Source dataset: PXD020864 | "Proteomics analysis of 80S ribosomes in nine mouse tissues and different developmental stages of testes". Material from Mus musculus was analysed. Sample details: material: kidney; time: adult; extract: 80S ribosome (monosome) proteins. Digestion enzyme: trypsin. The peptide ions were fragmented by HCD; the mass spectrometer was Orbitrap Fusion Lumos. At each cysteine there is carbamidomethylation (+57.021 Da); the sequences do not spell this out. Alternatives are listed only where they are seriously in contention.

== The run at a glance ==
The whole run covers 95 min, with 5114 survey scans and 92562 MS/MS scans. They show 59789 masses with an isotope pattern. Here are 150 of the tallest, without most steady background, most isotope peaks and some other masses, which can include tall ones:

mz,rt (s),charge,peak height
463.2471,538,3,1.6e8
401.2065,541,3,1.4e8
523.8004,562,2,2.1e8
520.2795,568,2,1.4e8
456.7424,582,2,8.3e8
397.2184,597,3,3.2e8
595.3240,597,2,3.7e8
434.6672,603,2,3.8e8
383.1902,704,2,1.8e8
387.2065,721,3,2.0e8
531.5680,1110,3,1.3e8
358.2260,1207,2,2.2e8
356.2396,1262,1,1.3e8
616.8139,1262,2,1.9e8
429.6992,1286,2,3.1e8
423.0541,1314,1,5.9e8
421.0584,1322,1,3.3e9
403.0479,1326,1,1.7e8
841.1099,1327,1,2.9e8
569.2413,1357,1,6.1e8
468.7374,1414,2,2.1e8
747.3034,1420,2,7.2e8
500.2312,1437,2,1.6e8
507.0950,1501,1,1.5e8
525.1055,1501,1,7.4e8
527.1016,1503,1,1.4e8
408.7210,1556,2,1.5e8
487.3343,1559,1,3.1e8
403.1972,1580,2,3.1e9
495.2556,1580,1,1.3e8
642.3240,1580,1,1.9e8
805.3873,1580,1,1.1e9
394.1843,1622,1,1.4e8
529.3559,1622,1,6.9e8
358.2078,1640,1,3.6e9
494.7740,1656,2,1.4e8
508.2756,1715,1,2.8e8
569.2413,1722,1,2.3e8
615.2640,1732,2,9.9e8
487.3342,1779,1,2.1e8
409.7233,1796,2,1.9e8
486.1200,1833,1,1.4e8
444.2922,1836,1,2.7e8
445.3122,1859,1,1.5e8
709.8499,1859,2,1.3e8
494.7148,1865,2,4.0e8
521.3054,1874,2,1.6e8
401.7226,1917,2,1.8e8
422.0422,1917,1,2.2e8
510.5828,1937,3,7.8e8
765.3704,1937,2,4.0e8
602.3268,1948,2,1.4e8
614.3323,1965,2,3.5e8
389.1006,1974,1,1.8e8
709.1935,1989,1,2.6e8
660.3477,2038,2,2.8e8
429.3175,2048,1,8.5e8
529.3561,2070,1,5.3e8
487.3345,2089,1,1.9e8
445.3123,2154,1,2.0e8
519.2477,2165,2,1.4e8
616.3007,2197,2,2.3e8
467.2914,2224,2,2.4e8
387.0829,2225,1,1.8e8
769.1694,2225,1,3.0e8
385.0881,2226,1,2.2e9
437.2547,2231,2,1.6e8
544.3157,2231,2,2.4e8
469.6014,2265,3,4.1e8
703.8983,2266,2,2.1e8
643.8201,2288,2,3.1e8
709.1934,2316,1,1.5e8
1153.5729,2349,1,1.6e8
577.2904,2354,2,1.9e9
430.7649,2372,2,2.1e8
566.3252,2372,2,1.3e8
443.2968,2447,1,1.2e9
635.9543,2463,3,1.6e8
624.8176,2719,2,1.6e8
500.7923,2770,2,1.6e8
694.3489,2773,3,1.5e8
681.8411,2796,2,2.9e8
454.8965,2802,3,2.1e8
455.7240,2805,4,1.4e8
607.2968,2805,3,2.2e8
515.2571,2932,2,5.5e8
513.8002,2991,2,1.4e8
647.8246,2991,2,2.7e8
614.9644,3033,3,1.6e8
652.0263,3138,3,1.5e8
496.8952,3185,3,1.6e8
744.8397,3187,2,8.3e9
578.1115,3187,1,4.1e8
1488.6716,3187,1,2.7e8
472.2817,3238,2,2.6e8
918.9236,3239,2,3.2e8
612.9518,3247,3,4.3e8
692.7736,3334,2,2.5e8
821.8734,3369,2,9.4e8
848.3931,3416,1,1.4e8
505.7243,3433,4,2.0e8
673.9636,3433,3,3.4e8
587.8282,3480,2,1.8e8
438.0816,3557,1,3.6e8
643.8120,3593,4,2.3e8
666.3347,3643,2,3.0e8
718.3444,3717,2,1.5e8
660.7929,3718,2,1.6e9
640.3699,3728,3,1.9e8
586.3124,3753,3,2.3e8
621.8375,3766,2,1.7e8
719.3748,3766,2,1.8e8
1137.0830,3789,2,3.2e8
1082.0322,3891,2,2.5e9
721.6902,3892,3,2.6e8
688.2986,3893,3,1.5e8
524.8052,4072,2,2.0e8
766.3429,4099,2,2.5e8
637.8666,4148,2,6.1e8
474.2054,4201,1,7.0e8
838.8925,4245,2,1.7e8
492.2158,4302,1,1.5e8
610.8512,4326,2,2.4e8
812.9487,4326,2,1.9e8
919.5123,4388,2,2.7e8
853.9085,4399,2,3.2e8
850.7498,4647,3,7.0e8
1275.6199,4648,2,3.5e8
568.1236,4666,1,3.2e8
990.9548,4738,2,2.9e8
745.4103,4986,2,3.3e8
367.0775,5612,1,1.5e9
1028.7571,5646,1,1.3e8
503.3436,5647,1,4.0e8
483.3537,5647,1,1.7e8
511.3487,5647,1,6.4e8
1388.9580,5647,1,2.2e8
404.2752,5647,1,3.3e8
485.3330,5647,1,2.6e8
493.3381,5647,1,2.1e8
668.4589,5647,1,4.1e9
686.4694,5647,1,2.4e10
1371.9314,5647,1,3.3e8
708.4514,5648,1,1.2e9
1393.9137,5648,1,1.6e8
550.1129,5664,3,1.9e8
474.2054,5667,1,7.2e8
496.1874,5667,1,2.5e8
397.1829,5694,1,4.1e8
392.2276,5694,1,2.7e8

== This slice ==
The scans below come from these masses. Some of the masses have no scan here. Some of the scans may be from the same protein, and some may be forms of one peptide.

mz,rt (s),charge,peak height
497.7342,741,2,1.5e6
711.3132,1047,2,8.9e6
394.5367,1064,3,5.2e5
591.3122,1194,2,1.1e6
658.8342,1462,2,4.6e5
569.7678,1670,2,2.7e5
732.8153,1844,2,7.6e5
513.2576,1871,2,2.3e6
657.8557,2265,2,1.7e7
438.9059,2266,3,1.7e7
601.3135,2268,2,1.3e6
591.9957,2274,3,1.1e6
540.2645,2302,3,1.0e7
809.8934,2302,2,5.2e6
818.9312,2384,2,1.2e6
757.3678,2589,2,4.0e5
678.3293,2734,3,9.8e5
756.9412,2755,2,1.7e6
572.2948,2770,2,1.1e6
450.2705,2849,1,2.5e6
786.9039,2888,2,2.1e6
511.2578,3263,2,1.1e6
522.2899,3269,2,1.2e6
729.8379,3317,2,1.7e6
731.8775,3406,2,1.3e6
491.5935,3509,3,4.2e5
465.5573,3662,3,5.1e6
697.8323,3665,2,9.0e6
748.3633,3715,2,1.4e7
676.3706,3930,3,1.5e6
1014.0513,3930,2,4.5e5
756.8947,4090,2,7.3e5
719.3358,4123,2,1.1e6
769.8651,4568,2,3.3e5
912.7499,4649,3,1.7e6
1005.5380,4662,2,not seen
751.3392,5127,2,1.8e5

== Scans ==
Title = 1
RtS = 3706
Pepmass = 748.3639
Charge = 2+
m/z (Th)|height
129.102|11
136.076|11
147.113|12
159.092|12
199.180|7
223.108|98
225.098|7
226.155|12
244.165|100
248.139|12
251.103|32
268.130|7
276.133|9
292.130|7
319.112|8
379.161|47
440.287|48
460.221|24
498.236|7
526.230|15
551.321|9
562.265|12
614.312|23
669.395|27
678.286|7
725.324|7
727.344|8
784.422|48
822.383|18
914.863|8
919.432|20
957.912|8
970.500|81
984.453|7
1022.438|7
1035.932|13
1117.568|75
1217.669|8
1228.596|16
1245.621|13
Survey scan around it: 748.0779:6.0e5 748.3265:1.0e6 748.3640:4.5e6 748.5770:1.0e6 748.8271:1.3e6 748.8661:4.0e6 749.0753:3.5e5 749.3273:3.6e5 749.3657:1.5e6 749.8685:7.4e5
Explained peaks: [(244.165, "y2"), (223.108, "a2"), (970.500, "y8"), (1117.568, "y9"), (440.287, "y4"), (784.422, "y7"), (379.161, "b3"), (251.103, "b2"), (669.395, "y6"), (614.312, "y10-H2O++"), (1228.596, "y10-NH3"), (526.230, "b4"), (1245.621, "y10"), (248.139, "internal QF-CO"), (147.113, "y1"), (159.092, "immonium W"), (226.155, "y2-H2O"), (136.076, "immonium Y"), (129.102, "y1-H2O"), (276.133, "internal QF"), (551.321, "y5-NH3"), (292.130, "internal YQ"), (498.236, "a4")]
Peptide: SYQFWDTQPVPK (99%)
From: Glycylpeptide N-tetradecanoyltransferase 1 (Nmt1, O70310)

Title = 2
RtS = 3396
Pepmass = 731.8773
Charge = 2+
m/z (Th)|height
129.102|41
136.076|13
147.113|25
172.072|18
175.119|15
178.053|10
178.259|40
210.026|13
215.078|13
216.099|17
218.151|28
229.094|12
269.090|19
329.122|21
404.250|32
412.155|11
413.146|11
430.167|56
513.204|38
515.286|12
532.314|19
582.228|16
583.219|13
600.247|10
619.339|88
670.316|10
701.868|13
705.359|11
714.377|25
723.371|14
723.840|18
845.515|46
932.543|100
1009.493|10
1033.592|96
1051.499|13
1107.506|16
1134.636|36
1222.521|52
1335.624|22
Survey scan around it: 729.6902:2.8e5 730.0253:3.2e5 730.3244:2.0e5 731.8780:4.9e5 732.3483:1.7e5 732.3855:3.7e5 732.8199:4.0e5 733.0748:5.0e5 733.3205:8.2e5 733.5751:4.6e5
Explained peaks: [(932.543, "y9"), (1033.592, "y10"), (619.339, "y6"), (430.167, "b4"), (845.515, "y8"), (129.102, "y1-H2O"), (513.204, "b5-H2O"), (1134.636, "y11"), (404.250, "y4"), (218.151, "y2"), (147.113, "y1"), (329.122, "b3"), (532.314, "y5"), (216.099, "internal NT"), (723.371, "precursor-NH3++"), (215.078, "b2"), (229.094, "internal NN"), (515.286, "y5-NH3"), (412.155, "b4-H2O"), (413.146, "b4-NH3"), (600.247, "b6-H2O")]
Peptide: (carb)-GNNTTSLLSQSVAK (90%)
From: Cytochrome b-c1 complex subunit 2, mitochondrial (Uqcrc2, Q9DB77)

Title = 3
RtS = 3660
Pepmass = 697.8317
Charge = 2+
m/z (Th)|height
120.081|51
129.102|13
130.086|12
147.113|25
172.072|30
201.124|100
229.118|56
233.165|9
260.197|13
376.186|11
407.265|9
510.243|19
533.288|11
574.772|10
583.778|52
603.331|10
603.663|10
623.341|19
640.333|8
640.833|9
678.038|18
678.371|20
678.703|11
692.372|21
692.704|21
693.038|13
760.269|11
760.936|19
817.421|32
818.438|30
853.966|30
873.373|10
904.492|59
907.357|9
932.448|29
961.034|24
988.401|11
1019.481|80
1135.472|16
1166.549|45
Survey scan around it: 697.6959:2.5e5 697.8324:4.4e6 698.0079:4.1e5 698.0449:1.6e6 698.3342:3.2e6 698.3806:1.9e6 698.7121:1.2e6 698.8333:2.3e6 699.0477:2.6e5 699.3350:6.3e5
Explained peaks: [(201.124, "a2"), (1019.481, "y9"), (229.118, "b2"), (583.778, "y10++"), (120.081, "immonium F"), (1166.549, "y10"), (817.421, "y7"), (932.448, "y8"), (147.113, "y1"), (510.243, "y9++"), (623.341, "y5"), (1135.472, "b10"), (260.197, "y2"), (129.102, "y1-H2O"), (130.086, "y1-NH3"), (376.186, "b3"), (988.401, "b9"), (574.772, "y10-H2O++"), (407.265, "y3")]
Peptide: DLFSDGHSEFLK (99%)
From: Protein disulfide-isomerase A3 (Pdia3, P27773)

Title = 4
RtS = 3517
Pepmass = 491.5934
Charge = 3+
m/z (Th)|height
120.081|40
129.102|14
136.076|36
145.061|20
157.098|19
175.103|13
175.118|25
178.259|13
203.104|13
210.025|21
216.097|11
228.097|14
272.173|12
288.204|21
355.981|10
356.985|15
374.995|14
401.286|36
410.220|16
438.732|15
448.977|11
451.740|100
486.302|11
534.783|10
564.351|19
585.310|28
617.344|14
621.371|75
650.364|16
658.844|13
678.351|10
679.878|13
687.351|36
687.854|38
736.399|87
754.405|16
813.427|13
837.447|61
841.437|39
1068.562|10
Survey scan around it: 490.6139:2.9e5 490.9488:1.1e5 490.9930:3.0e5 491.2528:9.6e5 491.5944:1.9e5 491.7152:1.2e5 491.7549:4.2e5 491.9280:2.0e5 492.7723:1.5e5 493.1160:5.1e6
Explained peaks: [(736.399, "y6-H2O"), (120.081, "immonium F"), (841.437, "y7"), (687.854, "y12++ isotope"), (687.351, "y12++"), (585.310, "y10++"), (175.118, "y1"), (157.098, "b2"), (754.405, "y6"), (129.102, "a2"), (617.344, "y5"), (658.844, "y11++"), (272.173, "y2"), (486.302, "y4"), (1068.562, "y9"), (678.351, "y12-H2O++"), (534.783, "y9++")]
Peptide: VGFTNISHMLTPR (99%)
From: Dimethylglycine dehydrogenase, mitochondrial (Dmgdh, Q9DBT9)

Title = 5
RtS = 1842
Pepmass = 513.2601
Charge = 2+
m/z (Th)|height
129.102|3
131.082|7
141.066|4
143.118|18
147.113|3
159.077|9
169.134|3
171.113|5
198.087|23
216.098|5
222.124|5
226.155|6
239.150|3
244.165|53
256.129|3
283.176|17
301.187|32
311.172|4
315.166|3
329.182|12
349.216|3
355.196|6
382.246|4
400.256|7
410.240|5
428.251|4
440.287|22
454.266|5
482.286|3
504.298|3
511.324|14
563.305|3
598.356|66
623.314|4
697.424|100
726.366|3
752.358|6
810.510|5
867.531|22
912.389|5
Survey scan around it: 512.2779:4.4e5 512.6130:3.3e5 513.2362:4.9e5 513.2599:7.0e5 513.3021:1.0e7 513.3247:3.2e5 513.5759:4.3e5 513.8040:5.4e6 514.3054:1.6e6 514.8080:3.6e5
Explained peaks: [(159.077, "a2"), (563.305, "y5"), (147.113, "y1"), (726.366, "y6"), (129.102, "y1-H2O")]
Peptide: ADLYTVESK (90%)
From: Omega-amidase NIT2 (Nit2, Q9JHW2)
Another precursor seems to contribute: GTGIVSAPVPK, charge 2, m/z 513.30; its peaks: b3 216.098, y2 244.165, b4 329.182, b5 428.251, y4 440.287, y5 511.324, y6 598.356, y7 697.424, y8 810.510, y9 867.531

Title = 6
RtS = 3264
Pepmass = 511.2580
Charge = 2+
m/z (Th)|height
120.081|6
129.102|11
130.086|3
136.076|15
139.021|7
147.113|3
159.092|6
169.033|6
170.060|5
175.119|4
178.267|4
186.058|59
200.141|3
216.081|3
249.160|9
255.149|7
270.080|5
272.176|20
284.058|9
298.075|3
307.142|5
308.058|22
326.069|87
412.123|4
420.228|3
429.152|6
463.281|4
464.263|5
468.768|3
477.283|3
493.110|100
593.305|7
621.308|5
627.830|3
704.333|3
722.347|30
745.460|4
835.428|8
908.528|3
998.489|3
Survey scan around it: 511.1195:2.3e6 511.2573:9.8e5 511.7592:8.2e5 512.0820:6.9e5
Explained peaks: [(722.347, "y6"), (272.176, "a2"), (835.428, "y7"), (593.305, "y5"), (120.081, "immonium F"), (159.092, "immonium W"), (464.263, "y4"), (175.119, "y1"), (704.333, "y6-H2O")]
Peptide: WIEEAAFR (99%)
From: Dimethylglycine dehydrogenase, mitochondrial (Dmgdh, Q9DBT9)

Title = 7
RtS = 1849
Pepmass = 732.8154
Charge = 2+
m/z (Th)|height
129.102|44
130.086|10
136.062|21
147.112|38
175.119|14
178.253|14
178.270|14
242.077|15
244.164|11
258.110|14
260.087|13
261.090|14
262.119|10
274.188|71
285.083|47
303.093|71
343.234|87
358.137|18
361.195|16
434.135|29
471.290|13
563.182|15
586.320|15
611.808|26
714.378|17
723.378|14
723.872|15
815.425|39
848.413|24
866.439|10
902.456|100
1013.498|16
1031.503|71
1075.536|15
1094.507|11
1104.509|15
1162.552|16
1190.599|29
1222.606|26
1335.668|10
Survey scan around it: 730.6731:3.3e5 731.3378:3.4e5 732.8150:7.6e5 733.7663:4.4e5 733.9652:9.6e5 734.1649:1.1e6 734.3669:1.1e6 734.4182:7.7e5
Explained peaks: [(902.456, "y8"), (343.234, "y3"), (303.093, "b3"), (1031.503, "y9"), (285.083, "b3-H2O"), (129.102, "y1-H2O"), (815.425, "y7"), (147.112, "y1"), (434.135, "b4"), (714.378, "y6"), (1013.498, "y9-H2O"), (1162.552, "y10"), (563.182, "b5"), (586.320, "y5"), (261.090, "internal ME"), (471.290, "y4"), (130.086, "y1-NH3")]
Peptide: (carb)-GSDMESTQDQPVK (90%)
From: Glycylpeptide N-tetradecanoyltransferase 1 (Nmt1, O70310)

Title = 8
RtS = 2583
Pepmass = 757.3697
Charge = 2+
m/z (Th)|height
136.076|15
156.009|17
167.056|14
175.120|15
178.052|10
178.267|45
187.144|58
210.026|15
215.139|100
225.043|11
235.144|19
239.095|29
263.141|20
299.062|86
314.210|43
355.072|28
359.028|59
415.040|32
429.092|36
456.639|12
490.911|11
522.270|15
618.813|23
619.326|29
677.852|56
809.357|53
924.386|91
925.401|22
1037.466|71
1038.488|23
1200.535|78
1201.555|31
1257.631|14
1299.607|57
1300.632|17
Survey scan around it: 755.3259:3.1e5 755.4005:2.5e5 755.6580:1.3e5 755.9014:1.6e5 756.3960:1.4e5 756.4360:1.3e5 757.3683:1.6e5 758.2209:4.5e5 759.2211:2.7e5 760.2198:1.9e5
Explained peaks: [(215.139, "b2"), (924.386, "y8"), (1200.535, "y10"), (1037.466, "y9"), (187.144, "a2"), (1299.607, "y11"), (809.357, "y7"), (314.210, "b3"), (263.141, "internal VY"), (235.144, "internal VY-CO"), (175.120, "y1"), (136.076, "immonium Y")]
Peptide: TIVYLDGSTQTCR (99%)
From: 5'-nucleotidase (Nt5e, Q61503)

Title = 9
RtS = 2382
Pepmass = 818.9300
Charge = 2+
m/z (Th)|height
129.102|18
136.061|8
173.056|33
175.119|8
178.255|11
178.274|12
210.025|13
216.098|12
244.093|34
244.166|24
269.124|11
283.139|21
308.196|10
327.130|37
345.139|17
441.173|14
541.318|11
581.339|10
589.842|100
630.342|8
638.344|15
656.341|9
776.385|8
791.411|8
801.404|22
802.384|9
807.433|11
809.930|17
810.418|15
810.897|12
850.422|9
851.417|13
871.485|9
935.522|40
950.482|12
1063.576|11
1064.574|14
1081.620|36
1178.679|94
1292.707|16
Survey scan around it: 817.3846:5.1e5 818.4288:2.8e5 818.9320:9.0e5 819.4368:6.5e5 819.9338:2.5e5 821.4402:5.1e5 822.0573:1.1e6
Explained peaks: [(589.842, "y10++"), (1178.679, "y10"), (327.130, "b3-H2O"), (1081.620, "y9"), (244.093, "b2"), (173.056, "b1"), (244.166, "y2"), (129.102, "y1-H2O"), (345.139, "b3"), (809.930, "precursor-H2O++"), (1292.707, "y11"), (638.344, "y11-NH3++"), (810.418, "precursor-NH3++"), (441.173, "b4-H2O"), (216.098, "a2"), (541.318, "y9++"), (308.196, "internal PPI"), (581.339, "y10-NH3++"), (871.485, "y7"), (630.342, "y5")]
Peptide: (carb)-EATNPPIIQEEKPK (85%)
From: Protein disulfide-isomerase A3 (Pdia3, P27773)

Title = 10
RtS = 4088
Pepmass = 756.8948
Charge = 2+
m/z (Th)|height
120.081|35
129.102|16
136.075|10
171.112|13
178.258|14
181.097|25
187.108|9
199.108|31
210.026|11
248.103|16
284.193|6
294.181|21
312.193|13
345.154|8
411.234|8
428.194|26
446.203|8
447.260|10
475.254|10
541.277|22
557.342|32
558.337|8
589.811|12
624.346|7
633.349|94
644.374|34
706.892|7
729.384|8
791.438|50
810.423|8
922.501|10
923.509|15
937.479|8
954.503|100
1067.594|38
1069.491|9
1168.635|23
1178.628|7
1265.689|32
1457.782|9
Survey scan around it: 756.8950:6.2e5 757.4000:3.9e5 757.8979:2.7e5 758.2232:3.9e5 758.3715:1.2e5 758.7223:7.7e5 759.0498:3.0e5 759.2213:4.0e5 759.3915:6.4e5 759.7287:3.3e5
Explained peaks: [(954.503, "y8"), (633.349, "y11++"), (791.438, "y7"), (1067.594, "y9"), (120.081, "immonium F"), (644.374, "y6"), (557.342, "y5"), (1265.689, "y11"), (199.108, "internal PT"), (428.194, "b4-H2O"), (181.097, "internal PT-H2O"), (1168.635, "y10"), (541.277, "b5-H2O"), (294.181, "internal PTI-H2O"), (248.103, "b2"), (129.102, "y1-H2O"), (171.112, "internal PT-CO"), (312.193, "internal PTI"), (475.254, "internal PTIY"), (136.075, "immonium Y"), (937.479, "y8-NH3"), (446.203, "b4"), (411.234, "internal PANK"), (345.154, "b3"), (624.346, "y11-H2O++"), (706.892, "y12++")]
Peptide: (carb)-GFPTIYFSPANKK (85%)
From: Protein disulfide-isomerase A3 (Pdia3, P27773)

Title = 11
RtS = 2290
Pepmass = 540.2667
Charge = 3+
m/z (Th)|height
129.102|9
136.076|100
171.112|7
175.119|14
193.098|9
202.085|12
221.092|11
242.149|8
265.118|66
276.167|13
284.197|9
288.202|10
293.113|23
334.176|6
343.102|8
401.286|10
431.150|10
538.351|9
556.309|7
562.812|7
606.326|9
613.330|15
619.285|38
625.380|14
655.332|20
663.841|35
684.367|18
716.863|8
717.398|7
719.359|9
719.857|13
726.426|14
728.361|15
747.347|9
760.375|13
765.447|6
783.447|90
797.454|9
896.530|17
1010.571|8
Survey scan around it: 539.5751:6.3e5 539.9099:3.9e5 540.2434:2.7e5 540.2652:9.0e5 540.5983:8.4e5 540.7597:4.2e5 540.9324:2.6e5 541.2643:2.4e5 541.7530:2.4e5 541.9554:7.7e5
Explained peaks: [(136.076, "immonium Y"), (783.447, "y7"), (265.118, "a2"), (663.841, "y12++"), (293.113, "b2"), (655.332, "y12-NH3++"), (896.530, "y8"), (728.361, "y13++"), (625.380, "y5"), (175.119, "y1"), (726.426, "y6"), (719.857, "y13-H2O++ isotope"), (288.202, "y2"), (431.150, "internal DSNN"), (401.286, "y3"), (719.359, "y13-H2O++"), (606.326, "y11++"), (538.351, "y4"), (1010.571, "y9"), (562.812, "y10++"), (171.112, "internal LG")]
Peptide: YEDSNNLGTSHLLR (99%)
From: Cytochrome b-c1 complex subunit 2, mitochondrial (Uqcrc2, Q9DB77)

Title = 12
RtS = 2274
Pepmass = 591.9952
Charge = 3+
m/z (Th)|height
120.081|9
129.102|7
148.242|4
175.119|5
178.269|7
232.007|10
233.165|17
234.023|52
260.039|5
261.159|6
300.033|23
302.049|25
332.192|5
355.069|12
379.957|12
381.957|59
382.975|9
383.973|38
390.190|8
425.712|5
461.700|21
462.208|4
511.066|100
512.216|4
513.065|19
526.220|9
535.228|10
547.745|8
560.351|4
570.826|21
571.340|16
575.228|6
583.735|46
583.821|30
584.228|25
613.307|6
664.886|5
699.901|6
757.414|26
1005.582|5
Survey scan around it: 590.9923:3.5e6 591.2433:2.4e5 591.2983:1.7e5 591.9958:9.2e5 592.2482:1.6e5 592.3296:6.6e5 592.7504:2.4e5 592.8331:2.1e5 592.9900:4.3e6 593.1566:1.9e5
Explained peaks: [(757.414, "y14++"), (233.165, "a2"), (120.081, "immonium F"), (129.102, "y1-H2O"), (699.901, "y13++"), (261.159, "b2"), (1005.582, "y9"), (560.351, "y5")]
Peptide: FLDAGHKLNFAVASRK (90%)
From: Protein disulfide-isomerase A3 (Pdia3, P27773)

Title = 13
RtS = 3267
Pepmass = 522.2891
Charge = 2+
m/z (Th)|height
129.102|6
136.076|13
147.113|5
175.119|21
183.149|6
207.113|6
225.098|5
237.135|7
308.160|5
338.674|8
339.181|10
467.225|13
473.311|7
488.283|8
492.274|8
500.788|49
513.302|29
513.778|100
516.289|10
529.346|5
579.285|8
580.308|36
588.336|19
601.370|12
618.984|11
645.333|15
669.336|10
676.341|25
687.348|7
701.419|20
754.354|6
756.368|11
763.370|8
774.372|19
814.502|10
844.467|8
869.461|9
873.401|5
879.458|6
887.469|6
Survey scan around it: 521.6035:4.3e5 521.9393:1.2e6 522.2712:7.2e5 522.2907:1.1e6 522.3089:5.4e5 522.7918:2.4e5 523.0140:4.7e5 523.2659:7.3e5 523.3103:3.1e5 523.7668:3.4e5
Explained peaks: [(513.778, "precursor-NH3++"), (175.119, "y1"), (756.368, "b6"), (869.461, "b7"), (844.467, "y7"), (529.346, "y5")]
Peptide: (carb)-RWEVAALR (30%)
From: Cytochrome b-c1 complex subunit 2, mitochondrial (Uqcrc2, Q9DB77), if the peptide is right

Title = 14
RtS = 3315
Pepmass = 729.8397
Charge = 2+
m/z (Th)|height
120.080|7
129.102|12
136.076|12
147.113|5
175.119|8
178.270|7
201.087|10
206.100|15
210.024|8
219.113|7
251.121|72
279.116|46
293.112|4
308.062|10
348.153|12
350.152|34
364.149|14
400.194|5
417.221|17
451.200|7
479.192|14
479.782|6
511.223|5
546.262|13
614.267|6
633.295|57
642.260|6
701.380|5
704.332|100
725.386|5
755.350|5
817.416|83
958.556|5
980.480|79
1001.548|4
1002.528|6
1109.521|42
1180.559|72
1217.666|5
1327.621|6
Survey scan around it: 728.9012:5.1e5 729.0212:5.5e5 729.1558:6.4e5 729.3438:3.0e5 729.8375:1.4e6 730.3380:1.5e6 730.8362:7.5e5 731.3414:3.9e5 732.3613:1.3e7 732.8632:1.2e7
Explained peaks: [(704.332, "y6"), (817.416, "y7"), (980.480, "y8"), (1180.559, "y10"), (251.121, "a2"), (633.295, "y5"), (279.116, "b2"), (1109.521, "y9"), (350.152, "b3"), (417.221, "y3"), (479.192, "b4"), (364.149, "internal AEY"), (546.262, "y4"), (136.076, "immonium Y"), (348.153, "internal FAE"), (201.087, "internal AE"), (175.119, "y1"), (451.200, "a4"), (219.113, "internal FA"), (120.080, "immonium F"), (642.260, "b5"), (614.267, "a5"), (1327.621, "y11"), (400.194, "y3-NH3"), (755.350, "b6"), (293.112, "internal EY")]
Peptide: MFAEYLASENQR (99%)
From: Coatomer subunit epsilon (Cope, O89079)

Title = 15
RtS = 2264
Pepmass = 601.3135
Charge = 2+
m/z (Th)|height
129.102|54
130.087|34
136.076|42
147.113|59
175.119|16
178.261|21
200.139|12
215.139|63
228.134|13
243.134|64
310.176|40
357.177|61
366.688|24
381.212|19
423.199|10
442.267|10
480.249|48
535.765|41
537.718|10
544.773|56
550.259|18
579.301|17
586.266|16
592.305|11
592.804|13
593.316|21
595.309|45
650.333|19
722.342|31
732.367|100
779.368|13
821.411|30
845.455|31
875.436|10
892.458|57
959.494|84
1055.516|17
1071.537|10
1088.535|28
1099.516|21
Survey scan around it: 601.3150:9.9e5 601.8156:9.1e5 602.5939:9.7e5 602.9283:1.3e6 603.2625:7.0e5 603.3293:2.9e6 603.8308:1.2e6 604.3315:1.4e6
Explained peaks: [(732.367, "y6"), (959.494, "y8"), (243.134, "b2"), (215.139, "a2"), (357.177, "b3"), (147.113, "y1"), (892.458, "b8"), (544.773, "y9++"), (129.102, "y1-H2O"), (480.249, "y8++"), (595.309, "y5"), (136.076, "immonium Y"), (535.765, "y9-H2O++"), (310.176, "y2"), (130.087, "y1-NH3"), (845.455, "y7"), (722.342, "b6"), (821.411, "b7"), (1088.535, "y9"), (366.688, "y6++"), (381.212, "y3"), (1055.516, "b9"), (228.134, "internal NL"), (592.804, "precursor-NH3++"), (200.139, "internal NL-CO"), (592.305, "precursor-H2O++"), (423.199, "internal HDVA")]
Peptide: IENLHDVAYK (99%)
From: Cytochrome b-c1 complex subunit 2, mitochondrial (Uqcrc2, Q9DB77)

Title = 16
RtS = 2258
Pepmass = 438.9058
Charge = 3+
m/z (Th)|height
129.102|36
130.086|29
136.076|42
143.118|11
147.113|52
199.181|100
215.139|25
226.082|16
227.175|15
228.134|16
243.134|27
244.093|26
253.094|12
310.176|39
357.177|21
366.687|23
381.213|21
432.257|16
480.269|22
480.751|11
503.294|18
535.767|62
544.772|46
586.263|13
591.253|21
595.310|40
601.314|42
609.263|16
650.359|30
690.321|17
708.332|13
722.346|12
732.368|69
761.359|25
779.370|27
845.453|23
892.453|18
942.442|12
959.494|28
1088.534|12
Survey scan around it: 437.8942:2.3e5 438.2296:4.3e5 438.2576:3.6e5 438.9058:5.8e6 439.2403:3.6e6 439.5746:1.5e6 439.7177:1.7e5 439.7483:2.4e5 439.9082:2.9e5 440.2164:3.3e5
Relative to scan 15, this peptide measures about 113.08 Da heavier. The two peak together, so the shorter may have broken off the longer in the ion source. The peaks in common include that scan's y3, y5, y6, y6++, y7, y8, y9 and y9++.
Explained peaks: [(199.181, "a2"), (732.368, "y6"), (535.767, "y9-H2O++"), (147.113, "y1"), (544.772, "y9++"), (601.314, "y10++"), (136.076, "immonium Y"), (595.310, "y5"), (310.176, "y2"), (129.102, "y1-H2O"), (130.086, "y1-NH3"), (959.494, "y8"), (243.134, "internal IE"), (244.093, "internal EN"), (215.139, "internal IE-CO"), (845.453, "y7"), (366.687, "y6++"), (381.213, "y3"), (357.177, "internal IEN"), (226.082, "internal EN-H2O"), (228.134, "internal NL"), (227.175, "b2"), (253.094, "internal HD"), (1088.534, "y9")]
Peptide: IIENLHDVAYK (99%)
From: Cytochrome b-c1 complex subunit 2, mitochondrial (Uqcrc2, Q9DB77)

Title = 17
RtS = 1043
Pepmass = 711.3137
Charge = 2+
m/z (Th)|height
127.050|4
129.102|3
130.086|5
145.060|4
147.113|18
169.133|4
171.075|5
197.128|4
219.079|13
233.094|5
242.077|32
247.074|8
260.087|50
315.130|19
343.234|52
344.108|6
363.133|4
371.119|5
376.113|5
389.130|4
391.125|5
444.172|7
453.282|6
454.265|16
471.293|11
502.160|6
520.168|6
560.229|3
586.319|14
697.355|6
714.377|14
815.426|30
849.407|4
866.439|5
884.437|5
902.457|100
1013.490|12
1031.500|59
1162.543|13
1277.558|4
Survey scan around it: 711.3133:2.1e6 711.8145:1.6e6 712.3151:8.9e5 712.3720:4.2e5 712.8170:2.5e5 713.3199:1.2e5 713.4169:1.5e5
Against scan 7, this peptide measures about 43.00 Da lighter. The peaks in common include that scan's y3, y4, y5, y6, y7, y8, y9 and y10. Shifted by that mass: that scan's b3 to 260.087, b4 to 391.125, b5 to 520.168.
Explained peaks: [(902.457, "y8"), (1031.500, "y9"), (343.234, "y3"), (260.087, "b3"), (242.077, "b3-H2O"), (815.426, "y7"), (147.113, "y1"), (454.265, "y4-NH3"), (714.377, "y6"), (586.319, "y5"), (1162.543, "y10"), (219.079, "internal DM-CO"), (1013.490, "y9-H2O"), (471.293, "y4"), (247.074, "internal DM"), (520.168, "b5"), (453.282, "y4-H2O"), (502.160, "b5-H2O"), (697.355, "y6-NH3"), (391.125, "b4"), (130.086, "y1-NH3"), (127.050, "b2-H2O"), (197.128, "internal PV"), (169.133, "internal PV-CO"), (1277.558, "y11"), (363.133, "a4"), (145.060, "b2"), (129.102, "y1-H2O")]
Peptide: GSDMESTQDQPVK (99%)
From: Glycylpeptide N-tetradecanoyltransferase 1 (Nmt1, O70310)

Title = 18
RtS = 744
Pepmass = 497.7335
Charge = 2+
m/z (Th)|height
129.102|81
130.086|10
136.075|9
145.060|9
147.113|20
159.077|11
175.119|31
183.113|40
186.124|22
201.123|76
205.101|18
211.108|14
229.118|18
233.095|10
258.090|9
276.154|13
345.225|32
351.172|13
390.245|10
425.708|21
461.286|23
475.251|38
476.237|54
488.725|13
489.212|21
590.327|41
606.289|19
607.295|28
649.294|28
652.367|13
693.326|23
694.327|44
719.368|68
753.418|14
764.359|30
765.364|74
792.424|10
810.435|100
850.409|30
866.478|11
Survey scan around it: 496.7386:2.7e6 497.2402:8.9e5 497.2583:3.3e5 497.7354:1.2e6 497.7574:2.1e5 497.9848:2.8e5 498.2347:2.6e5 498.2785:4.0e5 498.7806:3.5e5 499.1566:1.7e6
Explained peaks: [(719.368, "y6"), (590.327, "y5"), (175.119, "y1"), (850.409, "y7"), (461.286, "y4"), (425.708, "y7++"), (488.725, "precursor-H2O++"), (390.245, "y3"), (258.090, "b2-H2O"), (145.060, "b1")]
Peptide: (carb)-TMEEASKR (90%)
From: Glycylpeptide N-tetradecanoyltransferase 1 (Nmt1, O70310)

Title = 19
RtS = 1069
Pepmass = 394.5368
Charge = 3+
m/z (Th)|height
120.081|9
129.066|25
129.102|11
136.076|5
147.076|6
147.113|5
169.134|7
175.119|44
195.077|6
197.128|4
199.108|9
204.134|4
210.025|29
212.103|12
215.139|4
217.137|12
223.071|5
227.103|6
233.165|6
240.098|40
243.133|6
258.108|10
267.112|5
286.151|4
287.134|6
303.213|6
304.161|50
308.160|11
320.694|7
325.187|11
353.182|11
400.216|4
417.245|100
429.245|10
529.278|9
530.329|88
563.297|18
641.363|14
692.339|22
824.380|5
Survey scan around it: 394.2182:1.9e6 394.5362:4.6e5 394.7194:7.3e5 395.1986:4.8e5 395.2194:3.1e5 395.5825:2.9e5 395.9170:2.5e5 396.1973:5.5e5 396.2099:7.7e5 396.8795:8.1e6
Explained peaks: [(217.137, "a2"), (129.102, "y1-H2O"), (429.245, "y4"), (147.113, "y1"), (824.380, "y7"), (204.134, "y2")]
Peptide: IMLEEHPQGK (90%)
From: Intercellular adhesion molecule 2 (Icam2, P35330)

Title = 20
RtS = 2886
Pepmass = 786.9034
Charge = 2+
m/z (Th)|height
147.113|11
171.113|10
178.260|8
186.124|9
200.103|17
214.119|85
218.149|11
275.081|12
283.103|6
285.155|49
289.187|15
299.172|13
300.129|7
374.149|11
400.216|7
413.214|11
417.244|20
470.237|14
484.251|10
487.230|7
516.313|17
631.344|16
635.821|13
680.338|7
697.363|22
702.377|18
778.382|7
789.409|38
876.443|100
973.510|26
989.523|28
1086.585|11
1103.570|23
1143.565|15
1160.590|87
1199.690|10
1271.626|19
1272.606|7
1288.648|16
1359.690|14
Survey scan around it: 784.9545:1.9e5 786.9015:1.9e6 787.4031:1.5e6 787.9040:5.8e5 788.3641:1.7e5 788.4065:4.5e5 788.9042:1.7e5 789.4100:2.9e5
Explained peaks: [(876.443, "y9"), (1160.590, "y12"), (214.119, "b2"), (285.155, "b3"), (789.409, "y8"), (989.523, "y10"), (1103.570, "y11"), (697.363, "b7"), (417.244, "y4"), (1271.626, "y13-NH3"), (702.377, "y7"), (200.103, "internal AQ"), (516.313, "y5"), (1288.648, "y13"), (631.344, "y6"), (1143.565, "y12-NH3"), (289.187, "y3"), (470.237, "b5"), (1359.690, "y14"), (635.821, "y13-H2O++"), (299.172, "internal VAQ"), (413.214, "b4"), (147.113, "y1"), (218.149, "y2"), (171.113, "internal VA"), (186.124, "a2"), (778.382, "precursor-NH3++"), (400.216, "y4-NH3"), (300.129, "internal QGN")]
Peptide: (carb)-AVAQGNLSSADVQAAK (85%)
From: Cytochrome b-c1 complex subunit 2, mitochondrial (Uqcrc2, Q9DB77)

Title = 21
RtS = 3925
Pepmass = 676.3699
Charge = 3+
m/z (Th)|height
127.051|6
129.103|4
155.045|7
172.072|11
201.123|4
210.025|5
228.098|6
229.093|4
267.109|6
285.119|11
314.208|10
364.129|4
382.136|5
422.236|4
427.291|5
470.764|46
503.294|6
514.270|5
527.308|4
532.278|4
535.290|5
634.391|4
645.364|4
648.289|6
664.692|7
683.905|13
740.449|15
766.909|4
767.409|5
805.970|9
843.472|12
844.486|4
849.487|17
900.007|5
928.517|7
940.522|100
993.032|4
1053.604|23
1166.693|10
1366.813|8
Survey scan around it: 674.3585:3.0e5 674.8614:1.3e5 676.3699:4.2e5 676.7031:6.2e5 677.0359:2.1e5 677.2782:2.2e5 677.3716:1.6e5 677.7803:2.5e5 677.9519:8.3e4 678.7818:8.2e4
Explained peaks: [(940.522, "y8"), (470.764, "y8++"), (1053.604, "y9"), (849.487, "y15++"), (740.449, "y13++"), (683.905, "y12++"), (843.472, "y7"), (172.072, "b2"), (314.208, "internal ISL"), (1166.693, "y10"), (805.970, "y14++"), (1366.813, "y12"), (928.517, "y17++"), (155.045, "b2-NH3"), (503.294, "y4"), (427.291, "internal ISLI"), (900.007, "y16++"), (422.236, "y7++"), (229.093, "b3"), (527.308, "y9++"), (201.123, "internal IS")]
Peptide: GNGTSMISLIIPPKDQISR (99%)
From: Eukaryotic peptide chain release factor subunit 1 (Etf1, Q8BWY3)

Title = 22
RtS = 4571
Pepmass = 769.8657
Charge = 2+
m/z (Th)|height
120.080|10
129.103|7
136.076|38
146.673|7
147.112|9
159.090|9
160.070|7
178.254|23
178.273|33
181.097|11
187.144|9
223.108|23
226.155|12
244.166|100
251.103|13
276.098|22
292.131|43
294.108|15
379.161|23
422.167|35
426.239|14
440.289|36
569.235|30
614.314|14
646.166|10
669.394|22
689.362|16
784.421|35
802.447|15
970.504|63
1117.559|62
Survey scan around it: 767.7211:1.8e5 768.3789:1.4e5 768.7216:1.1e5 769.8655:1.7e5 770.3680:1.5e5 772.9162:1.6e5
Compared with scan 1, the neutral mass is about 43.00 Da heavier. Recurring here: scan 1's y1, y2, y4, y6, y7, y8 and y9. Shifted by that mass: scan 1's b2 to 294.108, b3 to 422.167, b4 to 569.235.
Explained peaks: [(244.166, "y2"), (970.504, "y8"), (1117.559, "y9"), (292.131, "internal YQ"), (136.076, "immonium Y"), (440.289, "y4"), (784.421, "y7"), (422.167, "b3"), (569.235, "b4"), (276.098, "b2-H2O"), (669.394, "y6"), (294.108, "b2"), (614.314, "y10-H2O++"), (226.155, "y2-H2O"), (120.080, "immonium F"), (147.112, "y1"), (159.090, "immonium W"), (129.103, "y1-H2O")]
Peptide: (carb)-SYQFWDTQPVPK (90%)
From: Glycylpeptide N-tetradecanoyltransferase 1 (Nmt1, O70310)

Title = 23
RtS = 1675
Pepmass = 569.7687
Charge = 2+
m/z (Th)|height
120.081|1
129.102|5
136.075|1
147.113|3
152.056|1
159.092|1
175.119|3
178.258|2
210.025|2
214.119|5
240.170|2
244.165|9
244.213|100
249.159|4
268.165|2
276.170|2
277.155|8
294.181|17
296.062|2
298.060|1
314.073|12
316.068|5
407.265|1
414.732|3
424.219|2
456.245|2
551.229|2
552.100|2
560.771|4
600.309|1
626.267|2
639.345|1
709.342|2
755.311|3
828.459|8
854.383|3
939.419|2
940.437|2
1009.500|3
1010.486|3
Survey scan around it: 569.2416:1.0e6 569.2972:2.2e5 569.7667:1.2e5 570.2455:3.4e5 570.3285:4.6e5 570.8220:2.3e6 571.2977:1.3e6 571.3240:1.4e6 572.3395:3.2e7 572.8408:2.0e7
Explained peaks: [(560.771, "precursor-H2O++"), (1010.486, "y8"), (175.119, "y1"), (939.419, "y7"), (709.342, "y5"), (120.081, "immonium F")]
Peptide: QATEFCVQR (90%)
From: Hormone-sensitive lipase (Lipe, P54310)

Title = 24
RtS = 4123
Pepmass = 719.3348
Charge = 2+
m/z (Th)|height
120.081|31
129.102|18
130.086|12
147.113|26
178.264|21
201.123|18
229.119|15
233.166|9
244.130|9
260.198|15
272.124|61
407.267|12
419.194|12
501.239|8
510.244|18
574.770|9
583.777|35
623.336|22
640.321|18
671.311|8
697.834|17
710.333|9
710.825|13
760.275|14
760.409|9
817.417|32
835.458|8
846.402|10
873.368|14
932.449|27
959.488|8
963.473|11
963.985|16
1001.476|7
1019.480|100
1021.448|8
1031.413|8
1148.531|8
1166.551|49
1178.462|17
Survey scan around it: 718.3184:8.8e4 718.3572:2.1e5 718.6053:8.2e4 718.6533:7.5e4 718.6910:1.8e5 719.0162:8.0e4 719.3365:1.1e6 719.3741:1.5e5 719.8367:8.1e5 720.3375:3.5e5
Relative to scan 3, this peptide measures about 43.01 Da heavier. Recurring here: that scan's y3, y5, y7, y8, y9, y9++, y10 and y10++. Moved by the same mass: that scan's b2 to 272.124, b3 to 419.194, b9 to 1031.413.
Explained peaks: [(1019.480, "y9"), (272.124, "b2"), (1166.551, "y10"), (583.777, "y10++"), (817.417, "y7"), (120.081, "immonium F"), (932.449, "y8"), (147.113, "y1"), (623.336, "y5"), (640.321, "y11++"), (510.244, "y9++"), (129.102, "y1-H2O"), (260.198, "y2"), (710.825, "precursor-NH3++"), (407.267, "y3"), (130.086, "y1-NH3"), (419.194, "b3"), (760.409, "y6"), (710.333, "precursor-H2O++"), (574.770, "y10-H2O++"), (244.130, "a2"), (1148.531, "y10-H2O"), (1031.413, "b9"), (501.239, "y9-H2O++"), (1001.476, "y9-H2O")]
Peptide: (carb)-DLFSDGHSEFLK (85%)
From: Protein disulfide-isomerase A3 (Pdia3, P27773)

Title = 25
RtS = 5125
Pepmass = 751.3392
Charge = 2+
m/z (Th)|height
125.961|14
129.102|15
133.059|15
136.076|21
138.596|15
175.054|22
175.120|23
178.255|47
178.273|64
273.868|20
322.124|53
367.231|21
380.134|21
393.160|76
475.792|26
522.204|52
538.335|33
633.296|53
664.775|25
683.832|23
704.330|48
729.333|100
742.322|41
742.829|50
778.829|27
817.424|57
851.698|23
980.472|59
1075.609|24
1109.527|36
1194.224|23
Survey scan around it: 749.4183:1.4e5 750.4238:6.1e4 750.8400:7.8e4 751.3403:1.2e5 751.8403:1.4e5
Relative to scan 14, the neutral mass is about 43.00 Da heavier. Recurring here: that scan's y1, y5, y6, y7 and y9. Moved by the same mass: scan 14's b2 to 322.124, b3 to 393.160, b4 to 522.204.
Explained peaks: [(393.160, "b3"), (817.424, "y7"), (322.124, "b2"), (633.296, "y5"), (522.204, "b4"), (742.829, "precursor-NH3++"), (704.330, "y6"), (1109.527, "y9"), (175.120, "y1"), (175.054, "b1"), (136.076, "immonium Y")]
Peptide: (carb)-MFAEYLASENQR (90%)
From: Coatomer subunit epsilon (Cope, O89079)

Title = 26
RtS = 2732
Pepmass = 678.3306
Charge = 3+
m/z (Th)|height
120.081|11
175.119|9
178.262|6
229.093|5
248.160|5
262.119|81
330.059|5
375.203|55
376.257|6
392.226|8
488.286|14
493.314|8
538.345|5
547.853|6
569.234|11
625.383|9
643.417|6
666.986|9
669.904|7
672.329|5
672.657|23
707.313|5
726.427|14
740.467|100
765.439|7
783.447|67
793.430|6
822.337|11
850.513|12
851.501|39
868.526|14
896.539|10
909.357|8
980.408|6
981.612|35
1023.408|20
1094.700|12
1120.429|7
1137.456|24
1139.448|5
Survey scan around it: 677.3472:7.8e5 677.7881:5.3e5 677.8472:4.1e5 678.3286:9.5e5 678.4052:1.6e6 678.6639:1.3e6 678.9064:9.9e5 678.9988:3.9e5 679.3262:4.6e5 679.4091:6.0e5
Compared with scan 11, this peptide measures about 414.19 Da heavier. Shared peaks include that scan's y1, y4, y5, y6, y7 and y8. Shifted by that mass: scan 11's b2 to 707.313 (b6 here).
Explained peaks: [(783.447, "y7"), (1137.456, "b10"), (672.657, "precursor-NH3+++"), (1023.408, "b9"), (726.427, "y6"), (822.337, "b7"), (569.234, "b10++"), (896.539, "y8"), (625.383, "y5"), (175.119, "y1"), (392.226, "y7++"), (909.357, "b8"), (1120.429, "b10-NH3"), (765.439, "y7-H2O"), (538.345, "y4"), (672.329, "precursor-H2O+++"), (707.313, "b6")]
Peptide: (carb)-AGSRYEDSNNLGTSHLLR (65%)
From: Cytochrome b-c1 complex subunit 2, mitochondrial (Uqcrc2, Q9DB77), if the peptide is right

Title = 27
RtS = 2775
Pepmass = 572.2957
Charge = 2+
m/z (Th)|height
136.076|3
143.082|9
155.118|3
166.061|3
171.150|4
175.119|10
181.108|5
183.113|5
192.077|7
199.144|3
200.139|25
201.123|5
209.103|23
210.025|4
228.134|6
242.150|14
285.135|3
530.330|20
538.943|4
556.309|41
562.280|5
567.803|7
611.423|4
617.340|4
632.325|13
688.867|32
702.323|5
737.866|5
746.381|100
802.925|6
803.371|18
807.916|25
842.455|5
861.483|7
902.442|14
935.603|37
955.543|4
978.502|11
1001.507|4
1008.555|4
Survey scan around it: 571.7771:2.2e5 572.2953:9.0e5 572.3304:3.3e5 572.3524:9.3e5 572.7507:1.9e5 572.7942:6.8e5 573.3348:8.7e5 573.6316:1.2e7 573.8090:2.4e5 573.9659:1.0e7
Explained peaks: [(200.139, "y2-H2O"), (803.371, "y7"), (902.442, "y8"), (242.150, "b2"), (143.082, "b1"), (702.323, "y6"), (201.123, "y2-NH3"), (1001.507, "y9")]
Peptide: (carb)-VVVTMEHSAK (40%)
From: Succinyl-CoA:3-ketoacid coenzyme A transferase 1, mitochondrial (Oxct1, Q9D0K2), if the peptide is right

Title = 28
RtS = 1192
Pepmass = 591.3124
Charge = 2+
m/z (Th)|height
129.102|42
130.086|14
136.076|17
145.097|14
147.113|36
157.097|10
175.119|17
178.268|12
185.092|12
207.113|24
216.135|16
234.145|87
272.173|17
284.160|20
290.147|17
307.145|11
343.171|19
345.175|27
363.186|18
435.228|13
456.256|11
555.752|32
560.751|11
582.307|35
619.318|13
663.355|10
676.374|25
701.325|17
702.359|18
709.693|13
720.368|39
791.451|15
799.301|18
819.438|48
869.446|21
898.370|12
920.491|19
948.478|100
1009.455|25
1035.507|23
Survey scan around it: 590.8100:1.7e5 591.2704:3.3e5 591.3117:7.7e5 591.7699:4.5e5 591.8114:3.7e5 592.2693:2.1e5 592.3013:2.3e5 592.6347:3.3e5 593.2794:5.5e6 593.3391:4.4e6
Explained peaks: [(948.478, "b8"), (234.145, "y2"), (819.438, "b7"), (129.102, "y1-H2O"), (720.368, "b6"), (147.113, "y1"), (582.307, "precursor-H2O++"), (345.175, "y3-H2O"), (1035.507, "b9"), (343.171, "b3"), (363.186, "y3"), (702.359, "b6-H2O"), (136.076, "immonium Y"), (216.135, "y2-H2O"), (130.086, "y1-NH3"), (619.318, "b5"), (456.256, "b4")]
Peptide: RADLYTVESK (99%)
From: Omega-amidase NIT2 (Nit2, Q9JHW2)

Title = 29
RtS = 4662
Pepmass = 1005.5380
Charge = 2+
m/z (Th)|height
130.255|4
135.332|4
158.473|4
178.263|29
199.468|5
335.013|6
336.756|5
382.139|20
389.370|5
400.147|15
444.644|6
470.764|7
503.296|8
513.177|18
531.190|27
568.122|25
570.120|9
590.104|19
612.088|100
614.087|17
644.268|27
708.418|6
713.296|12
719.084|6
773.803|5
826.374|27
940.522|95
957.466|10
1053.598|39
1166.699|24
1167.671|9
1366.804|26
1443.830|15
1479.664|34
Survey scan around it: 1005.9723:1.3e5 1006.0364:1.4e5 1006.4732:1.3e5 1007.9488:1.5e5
Explained peaks: [(940.522, "y8"), (1053.598, "y9"), (531.190, "b6"), (826.374, "b9-H2O"), (644.268, "b7"), (1366.804, "y12"), (1166.699, "y10"), (382.139, "b5-H2O"), (513.177, "b6-H2O"), (400.147, "b5"), (713.296, "b8-H2O"), (957.466, "b10"), (503.296, "y4")]
Peptide: GN(-nh3)GTSMISLIIPPKDQISR (35%)
From: Eukaryotic peptide chain release factor subunit 1 (Etf1, Q8BWY3), if the peptide is right

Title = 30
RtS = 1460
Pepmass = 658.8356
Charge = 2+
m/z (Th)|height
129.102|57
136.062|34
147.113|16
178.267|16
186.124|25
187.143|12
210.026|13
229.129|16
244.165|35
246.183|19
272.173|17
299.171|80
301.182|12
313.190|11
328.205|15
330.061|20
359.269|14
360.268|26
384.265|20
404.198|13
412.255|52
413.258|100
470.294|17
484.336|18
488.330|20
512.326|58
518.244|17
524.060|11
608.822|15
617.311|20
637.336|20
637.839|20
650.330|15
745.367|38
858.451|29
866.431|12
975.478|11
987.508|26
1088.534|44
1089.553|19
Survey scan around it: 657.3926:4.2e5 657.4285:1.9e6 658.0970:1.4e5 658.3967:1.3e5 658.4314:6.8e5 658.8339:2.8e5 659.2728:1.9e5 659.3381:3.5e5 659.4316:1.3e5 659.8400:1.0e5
Explained peaks: [(129.102, "y1-H2O"), (1088.534, "y9"), (745.367, "y6"), (244.165, "y2"), (858.451, "y7"), (987.508, "y8"), (617.311, "y5"), (518.244, "y4"), (229.129, "b2"), (147.113, "y1"), (650.330, "precursor-NH3++"), (404.198, "y3")]
Peptide: GK(carb)TEIQVNCPK (65%); alternatively (carb)-GKTEIQVNCPK (20%)
Too few site-determining ions to place the modification firmly.
From: Synaptophysin-like protein 1 (Sypl1, O09117)

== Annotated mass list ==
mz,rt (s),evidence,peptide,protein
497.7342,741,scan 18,(carb)-TMEEASKR,Nmt1
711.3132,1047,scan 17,GSDMESTQDQPVK,Nmt1
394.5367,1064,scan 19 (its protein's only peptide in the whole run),IMLEEHPQGK,Icam2 (rests on one peptide)
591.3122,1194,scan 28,RADLYTVESK,Nit2
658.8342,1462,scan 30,GK(carb)TEIQVNCPK (site uncertain),Sypl1
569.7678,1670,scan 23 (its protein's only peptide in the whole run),QATEFCVQR,Lipe (rests on one peptide)
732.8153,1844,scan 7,(carb)-GSDMESTQDQPVK,Nmt1
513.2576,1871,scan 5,ADLYTVESK,Nit2
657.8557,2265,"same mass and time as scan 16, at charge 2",IIENLHDVAYK,Uqcrc2
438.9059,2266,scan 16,IIENLHDVAYK,Uqcrc2
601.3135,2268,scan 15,IENLHDVAYK,Uqcrc2
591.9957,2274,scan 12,FLDAGHKLNFAVASRK,Pdia3
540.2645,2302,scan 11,YEDSNNLGTSHLLR,Uqcrc2
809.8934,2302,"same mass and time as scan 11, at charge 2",YEDSNNLGTSHLLR,Uqcrc2
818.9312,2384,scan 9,(carb)-EATNPPIIQEEKPK,Pdia3
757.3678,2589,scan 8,TIVYLDGSTQTCR,Nt5e
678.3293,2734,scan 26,(carb)-AGSRYEDSNNLGTSHLLR (uncertain),"Uqcrc2, if the peptide is right"
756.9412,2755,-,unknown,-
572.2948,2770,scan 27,(carb)-VVVTMEHSAK (only a guess),"Oxct1, if the peptide is right"
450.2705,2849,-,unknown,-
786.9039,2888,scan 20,(carb)-AVAQGNLSSADVQAAK,Uqcrc2
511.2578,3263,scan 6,WIEEAAFR,Dmgdh
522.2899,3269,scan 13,(carb)-RWEVAALR (only a guess),"Uqcrc2, if the peptide is right"
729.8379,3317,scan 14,MFAEYLASENQR,Cope
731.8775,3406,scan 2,(carb)-GNNTTSLLSQSVAK,Uqcrc2
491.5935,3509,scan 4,VGFTNISHMLTPR,Dmgdh
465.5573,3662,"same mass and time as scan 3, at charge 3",DLFSDGHSEFLK,Pdia3
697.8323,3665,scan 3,DLFSDGHSEFLK,Pdia3
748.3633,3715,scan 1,SYQFWDTQPVPK,Nmt1
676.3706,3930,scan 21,GNGTSMISLIIPPKDQISR,Etf1
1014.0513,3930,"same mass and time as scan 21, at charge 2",GNGTSMISLIIPPKDQISR,Etf1
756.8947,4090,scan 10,(carb)-GFPTIYFSPANKK,Pdia3
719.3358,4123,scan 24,(carb)-DLFSDGHSEFLK,Pdia3
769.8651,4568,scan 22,(carb)-SYQFWDTQPVPK,Nmt1
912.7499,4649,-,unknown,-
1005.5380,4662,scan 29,GN(-nh3)GTSMISLIIPPKDQISR (only a guess),"Etf1, if the peptide is right"
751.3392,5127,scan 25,(carb)-MFAEYLASENQR,Cope

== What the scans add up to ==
- Scans 1, 7, 17, 18 and 22: 3 peptides of Glycylpeptide N-tetradecanoyltransferase 1 (Nmt1, O70310). These scans cover residues 68-80 and 108-127 of its 496 residues.
- Scans 2, 11, 15, 16 and 20: 5 peptides of Cytochrome b-c1 complex subunit 2, mitochondrial (Uqcrc2, Q9DB77). These scans cover residues 71-84, 173-183, 302-315 and 360-375 of its 453 residues. Scans 13 and 26 may belong here too.
- Scans 3, 9, 10, 12 and 24: 4 peptides of Protein disulfide-isomerase A3 (Pdia3, P27773). These scans cover residues 162-173, 290-305, 449-461 and 483-496 of its 505 residues.
- Scans 4 and 6: 2 peptides of Dimethylglycine dehydrogenase, mitochondrial (Dmgdh, Q9DBT9). These scans cover residues 555-567 and 599-606 of its 869 residues.
- Scans 5 and 28: 2 peptides of Omega-amidase NIT2 (Nit2, Q9JHW2). These scans cover residues 265-274 of its 276 residues.